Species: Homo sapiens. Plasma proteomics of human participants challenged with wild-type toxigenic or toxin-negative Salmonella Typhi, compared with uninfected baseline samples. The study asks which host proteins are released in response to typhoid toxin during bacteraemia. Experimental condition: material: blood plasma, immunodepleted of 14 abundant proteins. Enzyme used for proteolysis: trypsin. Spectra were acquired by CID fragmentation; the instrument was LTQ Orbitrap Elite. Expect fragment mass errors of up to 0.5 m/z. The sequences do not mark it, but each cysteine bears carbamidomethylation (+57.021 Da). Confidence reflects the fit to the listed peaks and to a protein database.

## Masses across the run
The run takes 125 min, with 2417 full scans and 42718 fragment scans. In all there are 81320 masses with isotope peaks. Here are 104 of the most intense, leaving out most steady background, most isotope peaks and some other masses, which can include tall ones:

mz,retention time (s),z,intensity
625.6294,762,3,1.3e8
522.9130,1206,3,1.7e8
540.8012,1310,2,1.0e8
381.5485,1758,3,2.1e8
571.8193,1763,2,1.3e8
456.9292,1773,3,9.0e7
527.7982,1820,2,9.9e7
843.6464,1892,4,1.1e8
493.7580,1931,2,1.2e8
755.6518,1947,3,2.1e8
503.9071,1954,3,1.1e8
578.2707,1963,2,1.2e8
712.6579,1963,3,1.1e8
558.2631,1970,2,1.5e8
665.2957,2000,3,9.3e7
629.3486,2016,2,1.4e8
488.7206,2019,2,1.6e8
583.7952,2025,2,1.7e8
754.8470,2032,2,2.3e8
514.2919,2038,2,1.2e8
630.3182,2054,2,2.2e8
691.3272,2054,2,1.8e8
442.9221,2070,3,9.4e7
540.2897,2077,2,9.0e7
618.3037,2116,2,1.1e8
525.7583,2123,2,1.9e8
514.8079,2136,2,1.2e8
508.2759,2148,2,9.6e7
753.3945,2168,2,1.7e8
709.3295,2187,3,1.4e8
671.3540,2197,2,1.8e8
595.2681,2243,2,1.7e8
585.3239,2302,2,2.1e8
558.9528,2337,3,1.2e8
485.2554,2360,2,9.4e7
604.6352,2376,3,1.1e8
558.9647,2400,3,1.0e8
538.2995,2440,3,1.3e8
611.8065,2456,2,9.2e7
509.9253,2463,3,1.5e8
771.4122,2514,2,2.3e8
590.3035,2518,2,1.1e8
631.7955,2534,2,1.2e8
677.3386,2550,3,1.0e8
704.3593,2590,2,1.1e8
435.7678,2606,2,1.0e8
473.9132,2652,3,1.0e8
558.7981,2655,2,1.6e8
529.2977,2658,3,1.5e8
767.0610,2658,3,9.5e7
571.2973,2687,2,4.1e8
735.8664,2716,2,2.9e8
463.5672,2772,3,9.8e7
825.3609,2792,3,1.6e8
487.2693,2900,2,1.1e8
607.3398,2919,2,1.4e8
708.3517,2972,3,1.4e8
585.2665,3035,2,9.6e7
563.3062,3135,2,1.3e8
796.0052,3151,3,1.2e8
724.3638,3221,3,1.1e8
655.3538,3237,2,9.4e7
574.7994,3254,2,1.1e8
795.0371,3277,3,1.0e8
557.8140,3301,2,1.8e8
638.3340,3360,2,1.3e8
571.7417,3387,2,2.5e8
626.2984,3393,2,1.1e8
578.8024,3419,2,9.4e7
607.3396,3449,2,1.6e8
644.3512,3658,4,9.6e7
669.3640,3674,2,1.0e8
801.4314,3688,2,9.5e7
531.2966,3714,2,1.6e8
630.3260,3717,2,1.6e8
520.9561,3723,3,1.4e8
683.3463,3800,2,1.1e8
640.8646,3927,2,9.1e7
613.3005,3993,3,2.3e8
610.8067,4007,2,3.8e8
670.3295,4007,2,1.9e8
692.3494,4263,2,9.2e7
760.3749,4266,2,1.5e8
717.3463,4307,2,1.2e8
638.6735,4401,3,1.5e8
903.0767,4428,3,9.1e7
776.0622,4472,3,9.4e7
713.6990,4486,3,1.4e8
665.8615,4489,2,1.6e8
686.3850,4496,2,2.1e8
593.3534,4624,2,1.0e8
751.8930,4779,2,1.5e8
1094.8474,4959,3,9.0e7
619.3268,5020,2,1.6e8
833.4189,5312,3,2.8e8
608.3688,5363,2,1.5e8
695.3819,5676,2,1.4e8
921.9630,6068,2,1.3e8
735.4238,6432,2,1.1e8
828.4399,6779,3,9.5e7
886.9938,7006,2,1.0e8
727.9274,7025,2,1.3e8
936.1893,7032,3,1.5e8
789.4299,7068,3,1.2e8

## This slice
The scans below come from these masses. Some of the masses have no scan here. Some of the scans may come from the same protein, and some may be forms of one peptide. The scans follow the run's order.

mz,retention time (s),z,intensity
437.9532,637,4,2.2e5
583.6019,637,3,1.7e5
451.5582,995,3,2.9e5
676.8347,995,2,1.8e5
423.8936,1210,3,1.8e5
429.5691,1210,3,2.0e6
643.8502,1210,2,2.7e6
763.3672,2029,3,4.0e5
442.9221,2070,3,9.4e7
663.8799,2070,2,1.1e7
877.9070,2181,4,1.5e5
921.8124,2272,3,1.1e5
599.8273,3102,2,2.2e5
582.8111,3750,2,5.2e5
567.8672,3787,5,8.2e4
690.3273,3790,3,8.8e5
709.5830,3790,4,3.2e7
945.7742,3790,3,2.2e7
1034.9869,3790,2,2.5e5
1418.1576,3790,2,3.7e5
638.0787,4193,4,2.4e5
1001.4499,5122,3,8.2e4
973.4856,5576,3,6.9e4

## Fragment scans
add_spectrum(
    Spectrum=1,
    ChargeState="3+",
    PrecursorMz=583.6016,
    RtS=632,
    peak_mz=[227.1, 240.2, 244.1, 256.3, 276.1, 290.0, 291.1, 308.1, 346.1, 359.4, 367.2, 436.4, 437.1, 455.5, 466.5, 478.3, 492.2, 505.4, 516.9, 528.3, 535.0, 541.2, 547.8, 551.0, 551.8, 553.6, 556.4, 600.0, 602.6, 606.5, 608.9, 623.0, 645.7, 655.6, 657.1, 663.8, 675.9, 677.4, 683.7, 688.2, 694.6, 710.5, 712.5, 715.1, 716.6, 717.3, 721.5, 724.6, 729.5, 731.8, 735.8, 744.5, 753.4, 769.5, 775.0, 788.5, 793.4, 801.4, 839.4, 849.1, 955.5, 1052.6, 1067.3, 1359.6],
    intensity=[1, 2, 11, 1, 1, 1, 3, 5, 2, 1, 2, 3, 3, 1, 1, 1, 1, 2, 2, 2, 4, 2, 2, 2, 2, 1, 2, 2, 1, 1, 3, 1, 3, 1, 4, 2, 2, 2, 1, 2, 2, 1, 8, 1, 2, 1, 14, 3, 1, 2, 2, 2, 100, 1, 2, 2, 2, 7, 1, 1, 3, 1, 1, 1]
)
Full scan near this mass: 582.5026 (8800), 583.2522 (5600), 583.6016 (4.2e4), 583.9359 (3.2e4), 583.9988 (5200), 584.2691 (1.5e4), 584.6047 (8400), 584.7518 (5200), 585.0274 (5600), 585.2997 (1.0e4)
Peak annotations: 244.1 (y2+), 600.0 (y10++), 657.1 (y11++), 721.5 (y12++), 801.4 (y13++), 308.1 (b2+), 437.1 (b3+), 753.4 (b12++), 712.5 (y12-H2O++)
Possible identities:
1. FCENPDEVKRDDPK (90%)
Source protein: Coagulation factor V (F5, P12259)

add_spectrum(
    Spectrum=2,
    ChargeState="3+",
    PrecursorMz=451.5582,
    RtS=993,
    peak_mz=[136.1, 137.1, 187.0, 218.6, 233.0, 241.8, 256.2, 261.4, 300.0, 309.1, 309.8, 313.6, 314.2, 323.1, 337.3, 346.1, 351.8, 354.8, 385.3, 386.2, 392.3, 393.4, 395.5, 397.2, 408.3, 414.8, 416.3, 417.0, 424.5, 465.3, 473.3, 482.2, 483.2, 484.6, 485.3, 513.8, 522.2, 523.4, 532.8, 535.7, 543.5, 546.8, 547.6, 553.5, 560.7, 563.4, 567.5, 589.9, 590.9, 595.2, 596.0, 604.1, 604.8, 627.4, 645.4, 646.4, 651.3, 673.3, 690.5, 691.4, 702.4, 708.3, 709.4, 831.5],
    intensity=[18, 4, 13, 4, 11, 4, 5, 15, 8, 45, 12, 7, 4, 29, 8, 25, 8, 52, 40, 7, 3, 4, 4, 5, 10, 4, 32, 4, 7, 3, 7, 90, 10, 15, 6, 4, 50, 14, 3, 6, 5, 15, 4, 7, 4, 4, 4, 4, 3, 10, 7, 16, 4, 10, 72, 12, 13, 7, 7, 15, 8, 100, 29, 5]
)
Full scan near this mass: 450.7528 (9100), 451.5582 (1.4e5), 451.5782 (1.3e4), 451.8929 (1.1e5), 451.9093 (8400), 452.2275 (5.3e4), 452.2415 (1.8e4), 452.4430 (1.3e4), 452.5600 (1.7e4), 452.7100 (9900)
Peak annotations: 261.4 (y2+), 408.3 (y3+), 522.2 (y4+), 651.3 (y5+), 708.3 (y6+), 354.8 (y6++), 484.6 (y8++), 256.2 (b2+), 385.3 (b3+), 482.2 (b4+), 645.4 (b5+), 323.1 (b5++), 702.4 (b6+), 351.8 (b6++), 831.5 (b7+), 416.3 (b7++), 473.3 (b8++), 546.8 (b9++), 604.1 (b10++), 627.4 (b5-H2O+), 595.2 (b10-H2O++ or b10-NH3++), 136.1 (Imm-Y), 386.2 (b3+ isotope), 483.2 (b4+ isotope), 523.4 (y4+ isotope), 646.4 (b5+ isotope), 709.4 (y6+ isotope)
Possible identities:
1. RVEPYGENFNK (99%)
Source protein: Apolipoprotein A-IV (APOA4, P06727)

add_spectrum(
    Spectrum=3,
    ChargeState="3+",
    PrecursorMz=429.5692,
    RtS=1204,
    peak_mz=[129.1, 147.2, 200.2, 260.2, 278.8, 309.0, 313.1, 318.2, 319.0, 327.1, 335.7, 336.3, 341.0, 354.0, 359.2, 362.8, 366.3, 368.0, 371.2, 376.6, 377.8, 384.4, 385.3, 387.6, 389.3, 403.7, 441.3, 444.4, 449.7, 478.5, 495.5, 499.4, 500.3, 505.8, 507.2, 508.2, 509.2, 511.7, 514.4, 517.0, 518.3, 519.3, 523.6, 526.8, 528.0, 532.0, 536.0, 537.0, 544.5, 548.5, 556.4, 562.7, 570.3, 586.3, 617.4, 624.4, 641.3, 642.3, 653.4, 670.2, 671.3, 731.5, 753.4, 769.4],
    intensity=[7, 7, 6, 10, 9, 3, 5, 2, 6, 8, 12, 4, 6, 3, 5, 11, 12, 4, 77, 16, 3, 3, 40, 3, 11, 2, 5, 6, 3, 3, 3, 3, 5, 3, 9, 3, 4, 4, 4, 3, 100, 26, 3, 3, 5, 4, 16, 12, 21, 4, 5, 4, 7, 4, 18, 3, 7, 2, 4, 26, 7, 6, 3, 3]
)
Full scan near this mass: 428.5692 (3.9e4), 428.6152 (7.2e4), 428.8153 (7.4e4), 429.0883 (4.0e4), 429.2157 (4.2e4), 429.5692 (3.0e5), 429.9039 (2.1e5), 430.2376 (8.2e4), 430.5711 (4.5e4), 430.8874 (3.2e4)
Peak annotations: 147.2 (y1+), 260.2 (y2+), 389.3 (y3+), 518.3 (y4+), 617.4 (y5+), 731.5 (y6+), 366.3 (y6++), 544.5 (y9++), 200.2 (b2+), 556.4 (b5+), 278.8 (b5++), 670.2 (b6+), 335.7 (b6++), 769.4 (b7+), 385.3 (b7++), 129.1 (y1-H2O+), 371.2 (y3-H2O+), 500.3 (y4-H2O+), 376.6 (b7-H2O++ or b7-NH3++), 519.3 (y4+ isotope), 671.3 (b6+ isotope)
Possible identities:
1. AKIDQNVEELK (99%)
Source protein: Apolipoprotein A-IV (APOA4, P06727)

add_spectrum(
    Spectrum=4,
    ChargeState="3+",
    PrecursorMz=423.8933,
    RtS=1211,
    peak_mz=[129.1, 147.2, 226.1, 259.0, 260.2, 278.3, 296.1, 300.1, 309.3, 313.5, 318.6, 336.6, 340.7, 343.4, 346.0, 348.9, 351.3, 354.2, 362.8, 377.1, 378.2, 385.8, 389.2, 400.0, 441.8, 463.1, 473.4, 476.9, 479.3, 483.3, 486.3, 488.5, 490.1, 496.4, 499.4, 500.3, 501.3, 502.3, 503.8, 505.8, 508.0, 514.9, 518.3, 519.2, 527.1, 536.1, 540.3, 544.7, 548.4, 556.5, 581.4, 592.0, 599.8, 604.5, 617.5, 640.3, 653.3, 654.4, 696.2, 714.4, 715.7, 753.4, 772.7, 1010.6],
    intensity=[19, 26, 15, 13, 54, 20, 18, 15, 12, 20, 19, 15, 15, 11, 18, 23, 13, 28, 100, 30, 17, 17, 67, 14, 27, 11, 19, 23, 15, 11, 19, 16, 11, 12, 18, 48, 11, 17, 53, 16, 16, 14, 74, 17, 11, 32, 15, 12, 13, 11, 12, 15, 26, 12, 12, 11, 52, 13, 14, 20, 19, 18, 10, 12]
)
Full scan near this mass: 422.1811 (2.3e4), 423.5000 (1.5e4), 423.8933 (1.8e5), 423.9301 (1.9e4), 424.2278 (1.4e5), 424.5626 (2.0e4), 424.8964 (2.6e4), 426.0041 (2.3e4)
Against scan 3, the neutral mass is about 17.03 Da lighter. Recurring here: scan 3's y1+, y2+, y3+, y4+ and y5+. Moved by the same mass, divided by the ion's charge: that scan's b6+ to 653.3, b7++ to 377.1, y6+ to 714.4, y9++ to 536.1.
Peak annotations: 147.2 (y1+), 260.2 (y2+), 389.2 (y3+), 518.3 (y4+), 617.5 (y5+), 309.3 (y5++), 714.4 (y6+), 479.3 (y8++), 536.1 (y9++), 599.8 (y10++), 653.3 (b6+), 377.1 (b7++), 1010.6 (b9+), 505.8 (b9++), 129.1 (y1-H2O+), 500.3 (y4-H2O+), 519.2 (y4+ isotope), 654.4 (b6+ isotope)
Possible identities:
1. AKIDQN[-17.0265]VEELK (90%)
Source protein: Apolipoprotein A-IV (APOA4, P06727)

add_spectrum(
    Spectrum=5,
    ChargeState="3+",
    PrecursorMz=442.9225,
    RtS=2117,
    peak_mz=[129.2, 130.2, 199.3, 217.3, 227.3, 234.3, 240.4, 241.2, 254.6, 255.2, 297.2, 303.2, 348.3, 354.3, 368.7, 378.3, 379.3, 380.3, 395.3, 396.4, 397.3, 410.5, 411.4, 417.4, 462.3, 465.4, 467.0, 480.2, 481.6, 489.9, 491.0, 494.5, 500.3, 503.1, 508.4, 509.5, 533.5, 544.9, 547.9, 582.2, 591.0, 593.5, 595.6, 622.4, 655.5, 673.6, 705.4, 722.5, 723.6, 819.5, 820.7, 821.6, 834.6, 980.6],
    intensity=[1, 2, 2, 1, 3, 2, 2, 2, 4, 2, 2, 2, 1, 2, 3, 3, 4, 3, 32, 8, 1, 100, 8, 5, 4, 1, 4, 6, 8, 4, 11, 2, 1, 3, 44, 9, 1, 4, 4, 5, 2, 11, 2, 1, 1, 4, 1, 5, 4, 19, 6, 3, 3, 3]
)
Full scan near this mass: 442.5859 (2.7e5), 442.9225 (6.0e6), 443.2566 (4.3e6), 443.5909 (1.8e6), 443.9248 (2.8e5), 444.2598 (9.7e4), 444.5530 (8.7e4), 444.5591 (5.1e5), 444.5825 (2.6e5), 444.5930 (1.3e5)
Peak annotations: 494.5 (y4+), 593.5 (y5+), 297.2 (y5++), 722.5 (y6+), 819.5 (y7+), 410.5 (y7++), 467.0 (y8++), 395.3 (b3+), 508.4 (b4+), 417.4 (b7++), 980.6 (b8+), 491.0 (b8++), 378.3 (b3-NH3+), 396.4 (b3+ isotope), 509.5 (b4+ isotope), 820.7 (y7+ isotope)
Possible identities:
1. RTHLPEVFLSK (99%)
Source protein: Vitamin D-binding protein (GC, P02774)

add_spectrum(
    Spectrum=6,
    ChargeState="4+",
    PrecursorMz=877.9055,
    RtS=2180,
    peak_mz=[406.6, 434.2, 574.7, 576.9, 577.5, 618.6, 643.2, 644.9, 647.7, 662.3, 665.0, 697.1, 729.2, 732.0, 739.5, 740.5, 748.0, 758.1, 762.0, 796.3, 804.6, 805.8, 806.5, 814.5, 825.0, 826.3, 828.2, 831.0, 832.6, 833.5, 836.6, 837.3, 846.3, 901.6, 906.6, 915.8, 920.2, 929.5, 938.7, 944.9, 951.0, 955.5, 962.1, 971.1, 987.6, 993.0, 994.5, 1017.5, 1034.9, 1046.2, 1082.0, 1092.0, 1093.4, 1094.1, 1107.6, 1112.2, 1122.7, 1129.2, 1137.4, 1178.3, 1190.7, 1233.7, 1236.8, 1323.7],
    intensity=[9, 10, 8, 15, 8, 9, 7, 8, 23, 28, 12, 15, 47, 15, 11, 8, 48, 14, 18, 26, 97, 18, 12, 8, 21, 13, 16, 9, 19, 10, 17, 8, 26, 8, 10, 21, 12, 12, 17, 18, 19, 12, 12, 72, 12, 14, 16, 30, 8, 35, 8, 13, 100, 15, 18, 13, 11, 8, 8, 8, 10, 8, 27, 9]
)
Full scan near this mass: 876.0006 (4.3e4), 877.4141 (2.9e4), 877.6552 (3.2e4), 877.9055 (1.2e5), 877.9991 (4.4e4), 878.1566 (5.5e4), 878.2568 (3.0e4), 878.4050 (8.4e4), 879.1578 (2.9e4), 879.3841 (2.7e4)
Peak annotations: 576.9 (y9++), 804.6 (y14++), 971.1 (y17++), 1093.4 (y19++), 729.2 (y19+++), 796.3 (y21+++), 1046.2 (y28+++), 906.6 (b9+), 1122.7 (b11+), 1323.7 (b13+), 662.3 (b13++), 951.0 (b18++), 814.5 (y7-H2O+), 1017.5 (b10-H2O+)
Possible identities:
1. TSALSAKSCESNSPFPVHPGTAECCTKEGLER picked at isotope +1 (90%)
Source protein: Vitamin D-binding protein (GC, P02774)

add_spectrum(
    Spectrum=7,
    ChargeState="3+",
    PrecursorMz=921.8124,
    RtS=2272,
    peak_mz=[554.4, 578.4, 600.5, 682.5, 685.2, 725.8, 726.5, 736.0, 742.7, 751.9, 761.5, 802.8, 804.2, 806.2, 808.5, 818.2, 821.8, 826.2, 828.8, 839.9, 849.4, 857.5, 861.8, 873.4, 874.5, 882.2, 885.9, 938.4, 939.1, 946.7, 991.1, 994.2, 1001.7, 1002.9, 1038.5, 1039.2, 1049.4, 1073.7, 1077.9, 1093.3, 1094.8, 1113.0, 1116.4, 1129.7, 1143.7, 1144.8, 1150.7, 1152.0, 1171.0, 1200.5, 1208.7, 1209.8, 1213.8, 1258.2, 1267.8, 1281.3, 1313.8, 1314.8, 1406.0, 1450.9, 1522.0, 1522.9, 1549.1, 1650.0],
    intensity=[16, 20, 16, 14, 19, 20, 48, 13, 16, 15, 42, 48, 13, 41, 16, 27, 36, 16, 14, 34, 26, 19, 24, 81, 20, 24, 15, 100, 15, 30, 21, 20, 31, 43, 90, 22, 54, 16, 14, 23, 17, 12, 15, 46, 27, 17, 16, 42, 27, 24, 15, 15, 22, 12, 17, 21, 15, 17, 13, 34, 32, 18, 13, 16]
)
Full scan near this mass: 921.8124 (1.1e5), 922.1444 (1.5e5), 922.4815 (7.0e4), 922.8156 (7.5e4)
Peak annotations: 600.5 (y6+), 802.8 (y8+), 1001.7 (y10+), 1129.7 (y11+), 1450.9 (y14+), 1522.0 (y15+), 761.5 (y15++), 1650.0 (y16+), 938.4 (y18++), 1002.9 (y19++), 1038.5 (y20++), 1094.8 (y21++), 1152.0 (y22++), 1208.7 (y23++), 1258.2 (y24++), 1313.8 (b12+), 818.2 (b15++), 882.2 (b16++), 1073.7 (b20-H2O++), 1522.9 (y15+ isotope)
Possible identities:
1. FTVNNLAEPQKAPSHQQATTAGSPLR (99%)
Source protein: Coagulation factor V (F5, P12259)

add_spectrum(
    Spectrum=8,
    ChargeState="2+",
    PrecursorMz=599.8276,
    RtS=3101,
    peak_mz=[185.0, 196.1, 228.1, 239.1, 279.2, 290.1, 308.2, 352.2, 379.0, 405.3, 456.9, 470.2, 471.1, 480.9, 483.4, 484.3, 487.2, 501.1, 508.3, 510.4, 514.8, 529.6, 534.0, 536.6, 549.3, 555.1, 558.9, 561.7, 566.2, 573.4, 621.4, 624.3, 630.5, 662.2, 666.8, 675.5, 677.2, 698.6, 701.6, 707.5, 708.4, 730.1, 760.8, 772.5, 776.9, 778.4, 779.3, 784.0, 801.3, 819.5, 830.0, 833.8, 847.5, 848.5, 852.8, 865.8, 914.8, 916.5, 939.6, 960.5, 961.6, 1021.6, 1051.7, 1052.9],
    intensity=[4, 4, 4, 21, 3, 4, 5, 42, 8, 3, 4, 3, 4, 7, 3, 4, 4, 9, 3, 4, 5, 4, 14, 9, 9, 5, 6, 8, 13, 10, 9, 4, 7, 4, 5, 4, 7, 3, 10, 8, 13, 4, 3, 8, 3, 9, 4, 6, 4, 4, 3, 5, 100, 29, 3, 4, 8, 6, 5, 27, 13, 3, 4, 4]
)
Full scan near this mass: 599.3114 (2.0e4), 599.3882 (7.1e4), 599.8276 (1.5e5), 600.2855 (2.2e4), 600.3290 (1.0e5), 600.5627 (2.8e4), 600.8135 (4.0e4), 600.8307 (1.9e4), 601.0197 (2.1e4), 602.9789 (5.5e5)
Peak annotations: -
Possible identities: no peptide assigned

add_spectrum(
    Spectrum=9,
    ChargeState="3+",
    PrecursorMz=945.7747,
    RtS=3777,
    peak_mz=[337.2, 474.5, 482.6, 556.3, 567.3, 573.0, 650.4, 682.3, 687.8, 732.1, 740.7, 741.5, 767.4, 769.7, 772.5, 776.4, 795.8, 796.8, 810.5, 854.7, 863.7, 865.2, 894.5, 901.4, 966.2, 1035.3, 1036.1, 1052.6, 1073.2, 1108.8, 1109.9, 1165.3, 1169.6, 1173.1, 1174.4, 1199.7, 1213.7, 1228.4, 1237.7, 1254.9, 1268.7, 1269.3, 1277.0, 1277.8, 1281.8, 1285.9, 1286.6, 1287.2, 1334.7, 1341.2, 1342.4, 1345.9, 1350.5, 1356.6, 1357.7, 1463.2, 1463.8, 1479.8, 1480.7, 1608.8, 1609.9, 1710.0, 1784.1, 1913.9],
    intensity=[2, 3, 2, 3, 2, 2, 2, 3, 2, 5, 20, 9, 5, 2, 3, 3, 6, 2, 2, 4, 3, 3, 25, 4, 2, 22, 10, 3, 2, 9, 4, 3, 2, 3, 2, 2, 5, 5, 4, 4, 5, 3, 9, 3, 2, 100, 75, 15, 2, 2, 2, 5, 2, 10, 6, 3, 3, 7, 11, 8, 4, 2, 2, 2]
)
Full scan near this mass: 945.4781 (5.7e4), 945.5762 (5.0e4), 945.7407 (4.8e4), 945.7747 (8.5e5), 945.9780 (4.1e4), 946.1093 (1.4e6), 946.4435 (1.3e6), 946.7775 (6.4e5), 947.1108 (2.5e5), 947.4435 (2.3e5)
Peak annotations: 650.4 (y5+), 810.5 (y6+), 1052.6 (y8+), 1281.8 (y10+), 1479.8 (y12+), 740.7 (y12++), 1608.8 (y13+), 854.7 (y14++), 1035.3 (y17++), 1108.8 (y18++), 1173.1 (y19++), 1285.9 (y21++), 767.4 (b6+), 1356.6 (b11+), 894.5 (y22-H2O+++ or y22-NH3+++), 1277.0 (y21-H2O++ or y21-NH3++), 1357.7 (b11+ isotope), 1609.9 (y13+ isotope)
Possible identities:
1. HQPQEFPTYVEPTNDEICEAFRK (99%)
Source protein: Vitamin D-binding protein (GC, P02774)

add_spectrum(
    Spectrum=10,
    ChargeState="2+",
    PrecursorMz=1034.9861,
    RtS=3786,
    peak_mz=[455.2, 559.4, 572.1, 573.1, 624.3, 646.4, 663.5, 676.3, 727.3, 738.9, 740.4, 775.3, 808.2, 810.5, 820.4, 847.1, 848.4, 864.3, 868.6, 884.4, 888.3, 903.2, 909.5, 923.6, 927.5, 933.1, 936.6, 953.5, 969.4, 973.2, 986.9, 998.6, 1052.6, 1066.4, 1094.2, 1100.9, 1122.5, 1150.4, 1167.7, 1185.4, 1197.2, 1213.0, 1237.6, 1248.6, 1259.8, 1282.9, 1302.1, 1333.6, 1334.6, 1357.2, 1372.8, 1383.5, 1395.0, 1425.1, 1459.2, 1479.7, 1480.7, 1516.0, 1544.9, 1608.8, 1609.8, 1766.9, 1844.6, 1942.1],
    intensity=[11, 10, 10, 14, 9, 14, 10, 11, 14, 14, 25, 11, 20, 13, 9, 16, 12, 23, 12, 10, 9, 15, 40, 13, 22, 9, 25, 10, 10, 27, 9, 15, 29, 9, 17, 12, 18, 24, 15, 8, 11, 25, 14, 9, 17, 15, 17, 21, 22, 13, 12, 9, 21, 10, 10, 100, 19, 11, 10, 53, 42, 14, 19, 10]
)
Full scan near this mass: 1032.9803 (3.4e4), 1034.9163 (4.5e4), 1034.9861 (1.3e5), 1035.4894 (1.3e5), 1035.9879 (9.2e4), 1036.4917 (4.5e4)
Against scan 9, this peptide measures about 766.34 Da lighter. The two peak together, so the shorter may have broken off the longer in the ion source. The peaks in common include scan 9's y6+, y8+, y12+, y12++ and y13+.
Peak annotations: 810.5 (y6+), 923.6 (y7+), 1052.6 (y8+), 1167.7 (y9+), 1479.7 (y12+), 740.4 (y12++), 1608.8 (y13+), 1259.8 (b11+), 1766.9 (b15+), 884.4 (b8-H2O+), 1480.7 (y12+ isotope), 1609.8 (y13+ isotope)
Possible identities:
1. PTYVEPTNDEICEAFRK (99%)
Source protein: Vitamin D-binding protein (GC, P02774)

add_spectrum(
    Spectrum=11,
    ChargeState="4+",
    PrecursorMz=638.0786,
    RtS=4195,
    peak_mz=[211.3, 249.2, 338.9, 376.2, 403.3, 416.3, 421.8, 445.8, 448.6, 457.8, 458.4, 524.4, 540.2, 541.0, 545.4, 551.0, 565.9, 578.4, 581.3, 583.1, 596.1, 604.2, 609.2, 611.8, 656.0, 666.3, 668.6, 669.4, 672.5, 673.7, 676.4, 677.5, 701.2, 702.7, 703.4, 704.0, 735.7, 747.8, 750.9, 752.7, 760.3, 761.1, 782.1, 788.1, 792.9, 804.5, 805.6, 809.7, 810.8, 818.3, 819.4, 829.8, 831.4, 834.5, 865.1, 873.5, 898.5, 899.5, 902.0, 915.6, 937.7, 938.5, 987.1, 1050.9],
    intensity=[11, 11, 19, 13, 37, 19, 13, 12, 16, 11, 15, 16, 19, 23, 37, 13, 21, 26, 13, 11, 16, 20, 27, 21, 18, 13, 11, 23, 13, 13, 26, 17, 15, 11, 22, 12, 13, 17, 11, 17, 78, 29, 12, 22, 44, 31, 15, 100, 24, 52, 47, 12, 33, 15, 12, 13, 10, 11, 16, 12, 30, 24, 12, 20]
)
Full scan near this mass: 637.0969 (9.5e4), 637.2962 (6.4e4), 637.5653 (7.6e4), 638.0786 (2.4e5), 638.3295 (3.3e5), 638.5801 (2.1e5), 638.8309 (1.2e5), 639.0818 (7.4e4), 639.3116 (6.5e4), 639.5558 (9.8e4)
Peak annotations: 416.3 (y3+), 545.4 (y4+), 676.4 (y5+), 804.5 (y6+), 672.5 (y11++), 831.4 (b7+), 703.4 (b12++), 760.3 (b13++), 809.7 (b14++), 873.5 (b15++), 937.7 (b16++), 805.6 (y6+ isotope)
Possible identities:
1. RVEPYGENFNKALVQQMEQLR (99%)
Source protein: Apolipoprotein A-IV (APOA4, P06727)

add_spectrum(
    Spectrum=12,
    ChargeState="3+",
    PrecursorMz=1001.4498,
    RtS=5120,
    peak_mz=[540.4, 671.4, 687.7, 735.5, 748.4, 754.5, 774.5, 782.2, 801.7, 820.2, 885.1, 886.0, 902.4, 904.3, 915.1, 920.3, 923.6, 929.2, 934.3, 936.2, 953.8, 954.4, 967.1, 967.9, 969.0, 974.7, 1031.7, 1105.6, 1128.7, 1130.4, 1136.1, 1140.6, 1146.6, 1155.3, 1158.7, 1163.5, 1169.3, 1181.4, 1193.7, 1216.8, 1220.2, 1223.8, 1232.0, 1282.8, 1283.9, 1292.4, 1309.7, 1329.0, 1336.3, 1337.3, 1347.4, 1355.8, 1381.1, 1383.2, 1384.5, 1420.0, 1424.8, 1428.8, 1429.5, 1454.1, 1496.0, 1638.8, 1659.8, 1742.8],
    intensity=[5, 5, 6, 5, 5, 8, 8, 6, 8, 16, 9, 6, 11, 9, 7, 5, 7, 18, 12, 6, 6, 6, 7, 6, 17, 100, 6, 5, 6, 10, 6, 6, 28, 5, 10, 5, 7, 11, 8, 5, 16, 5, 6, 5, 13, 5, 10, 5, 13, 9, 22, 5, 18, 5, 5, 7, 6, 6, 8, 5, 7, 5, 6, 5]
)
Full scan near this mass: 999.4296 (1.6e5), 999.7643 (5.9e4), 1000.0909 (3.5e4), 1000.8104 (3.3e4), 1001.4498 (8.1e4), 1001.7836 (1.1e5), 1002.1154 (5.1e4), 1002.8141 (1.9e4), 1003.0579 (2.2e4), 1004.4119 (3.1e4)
Peak annotations: 540.4 (y4+), 902.4 (y7+), 1146.6 (y9+), 1309.7 (y10+), 1424.8 (y11+), 748.4 (y12++), 885.1 (y14++), 1163.5 (y19++), 1220.2 (y20++), 1381.1 (y23++), 1105.6 (b10+), 754.5 (b13++), 929.2 (b16++), 1158.7 (b20++), 1232.0 (b21++), 1282.8 (b22++), 1347.4 (b23++)
Possible identities:
1. ELSSFIDKGQELCADYS[+27.9949]ENTFTEYK (85%)
Source protein: Vitamin D-binding protein (GC, P02774)

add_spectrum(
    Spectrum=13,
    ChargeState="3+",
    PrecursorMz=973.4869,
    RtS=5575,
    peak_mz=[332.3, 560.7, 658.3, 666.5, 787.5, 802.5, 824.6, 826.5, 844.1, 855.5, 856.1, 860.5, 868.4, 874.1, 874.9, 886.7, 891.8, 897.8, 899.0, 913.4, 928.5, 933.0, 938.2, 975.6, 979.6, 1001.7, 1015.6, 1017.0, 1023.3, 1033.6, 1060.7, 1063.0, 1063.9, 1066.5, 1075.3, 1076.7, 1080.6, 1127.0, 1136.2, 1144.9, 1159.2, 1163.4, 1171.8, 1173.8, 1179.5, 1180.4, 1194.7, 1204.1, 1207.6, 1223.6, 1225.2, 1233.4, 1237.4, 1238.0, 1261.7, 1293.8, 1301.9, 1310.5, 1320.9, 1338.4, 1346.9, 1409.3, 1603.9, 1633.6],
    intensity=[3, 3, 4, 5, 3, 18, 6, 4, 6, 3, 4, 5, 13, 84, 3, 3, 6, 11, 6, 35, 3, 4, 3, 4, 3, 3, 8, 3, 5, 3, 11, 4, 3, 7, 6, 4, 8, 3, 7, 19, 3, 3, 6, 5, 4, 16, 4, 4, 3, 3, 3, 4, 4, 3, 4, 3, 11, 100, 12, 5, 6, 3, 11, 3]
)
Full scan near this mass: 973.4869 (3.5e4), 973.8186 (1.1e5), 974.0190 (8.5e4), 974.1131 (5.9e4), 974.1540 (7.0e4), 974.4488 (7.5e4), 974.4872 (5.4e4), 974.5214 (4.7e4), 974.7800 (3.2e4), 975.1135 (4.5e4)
Peak annotations: 1066.5 (y9+), 1194.7 (y10+), 844.1 (y14++), 1080.6 (y18++), 1144.9 (y19++), 1180.4 (y20++), 1261.7 (y21++), 1310.5 (y22++), 897.8 (y23+++), 1076.7 (b19++), 1320.9 (b23++), 1301.9 (y22-NH3++), 874.1 (y22+++ or b8+)
Possible identities:
1. [+27.9949]-SLAPYAQDTQEKLNHQLEGLTFQMK (80%)
2. S[+27.9949]LAPYAQDTQEKLNHQLEGLTFQMK (5%)
Localization is not certain.
Source protein: Apolipoprotein A-IV (APOA4, P06727)

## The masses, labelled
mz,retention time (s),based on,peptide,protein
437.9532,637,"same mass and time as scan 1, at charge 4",FCENPDEVKRDDPK,F5
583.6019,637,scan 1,FCENPDEVKRDDPK,F5
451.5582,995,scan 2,RVEPYGENFNK,APOA4
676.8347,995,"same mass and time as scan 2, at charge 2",RVEPYGENFNK,APOA4
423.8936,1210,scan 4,AKIDQN[-17.0265]VEELK,APOA4
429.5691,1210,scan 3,AKIDQNVEELK,APOA4
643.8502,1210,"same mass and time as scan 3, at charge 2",AKIDQNVEELK,APOA4
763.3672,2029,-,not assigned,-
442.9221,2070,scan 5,RTHLPEVFLSK,GC
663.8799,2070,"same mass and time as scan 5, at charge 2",RTHLPEVFLSK,GC
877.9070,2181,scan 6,TSALSAKSCESNSPFPVHPGTAECCTKEGLER picked at isotope +1,GC
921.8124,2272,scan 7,FTVNNLAEPQKAPSHQQATTAGSPLR,F5
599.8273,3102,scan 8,not assigned,-
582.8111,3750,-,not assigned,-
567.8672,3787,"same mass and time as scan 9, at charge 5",HQPQEFPTYVEPTNDEICEAFRK,GC
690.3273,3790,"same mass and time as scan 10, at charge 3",PTYVEPTNDEICEAFRK,GC
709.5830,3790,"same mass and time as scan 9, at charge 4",HQPQEFPTYVEPTNDEICEAFRK,GC
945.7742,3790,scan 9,HQPQEFPTYVEPTNDEICEAFRK,GC
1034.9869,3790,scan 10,PTYVEPTNDEICEAFRK,GC
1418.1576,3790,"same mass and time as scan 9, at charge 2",HQPQEFPTYVEPTNDEICEAFRK,GC
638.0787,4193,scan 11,RVEPYGENFNKALVQQMEQLR,APOA4
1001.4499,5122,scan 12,ELSSFIDKGQELCADYS[+27.9949]ENTFTEYK,GC
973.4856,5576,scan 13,[+27.9949]-SLAPYAQDTQEKLNHQLEGLTFQMK (site uncertain),APOA4

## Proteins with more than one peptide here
- Scans 1 and 7: 2 peptides of Coagulation factor V (F5, P12259). These scans cover residues 566-579 and 786-811 of its 2224 residues.
- Scans 2, 3, 4, 11 and 13: 4 peptides of Apolipoprotein A-IV (APOA4, P06727). These scans cover residues 188-198, 222-246 and 306-326 of its 396 residues.
- Scans 5, 6, 9, 10 and 12: 5 peptides of Vitamin D-binding protein (GC, P02774). These scans cover residues 88-119, 128-150, 353-363 and 395-419 of its 474 residues.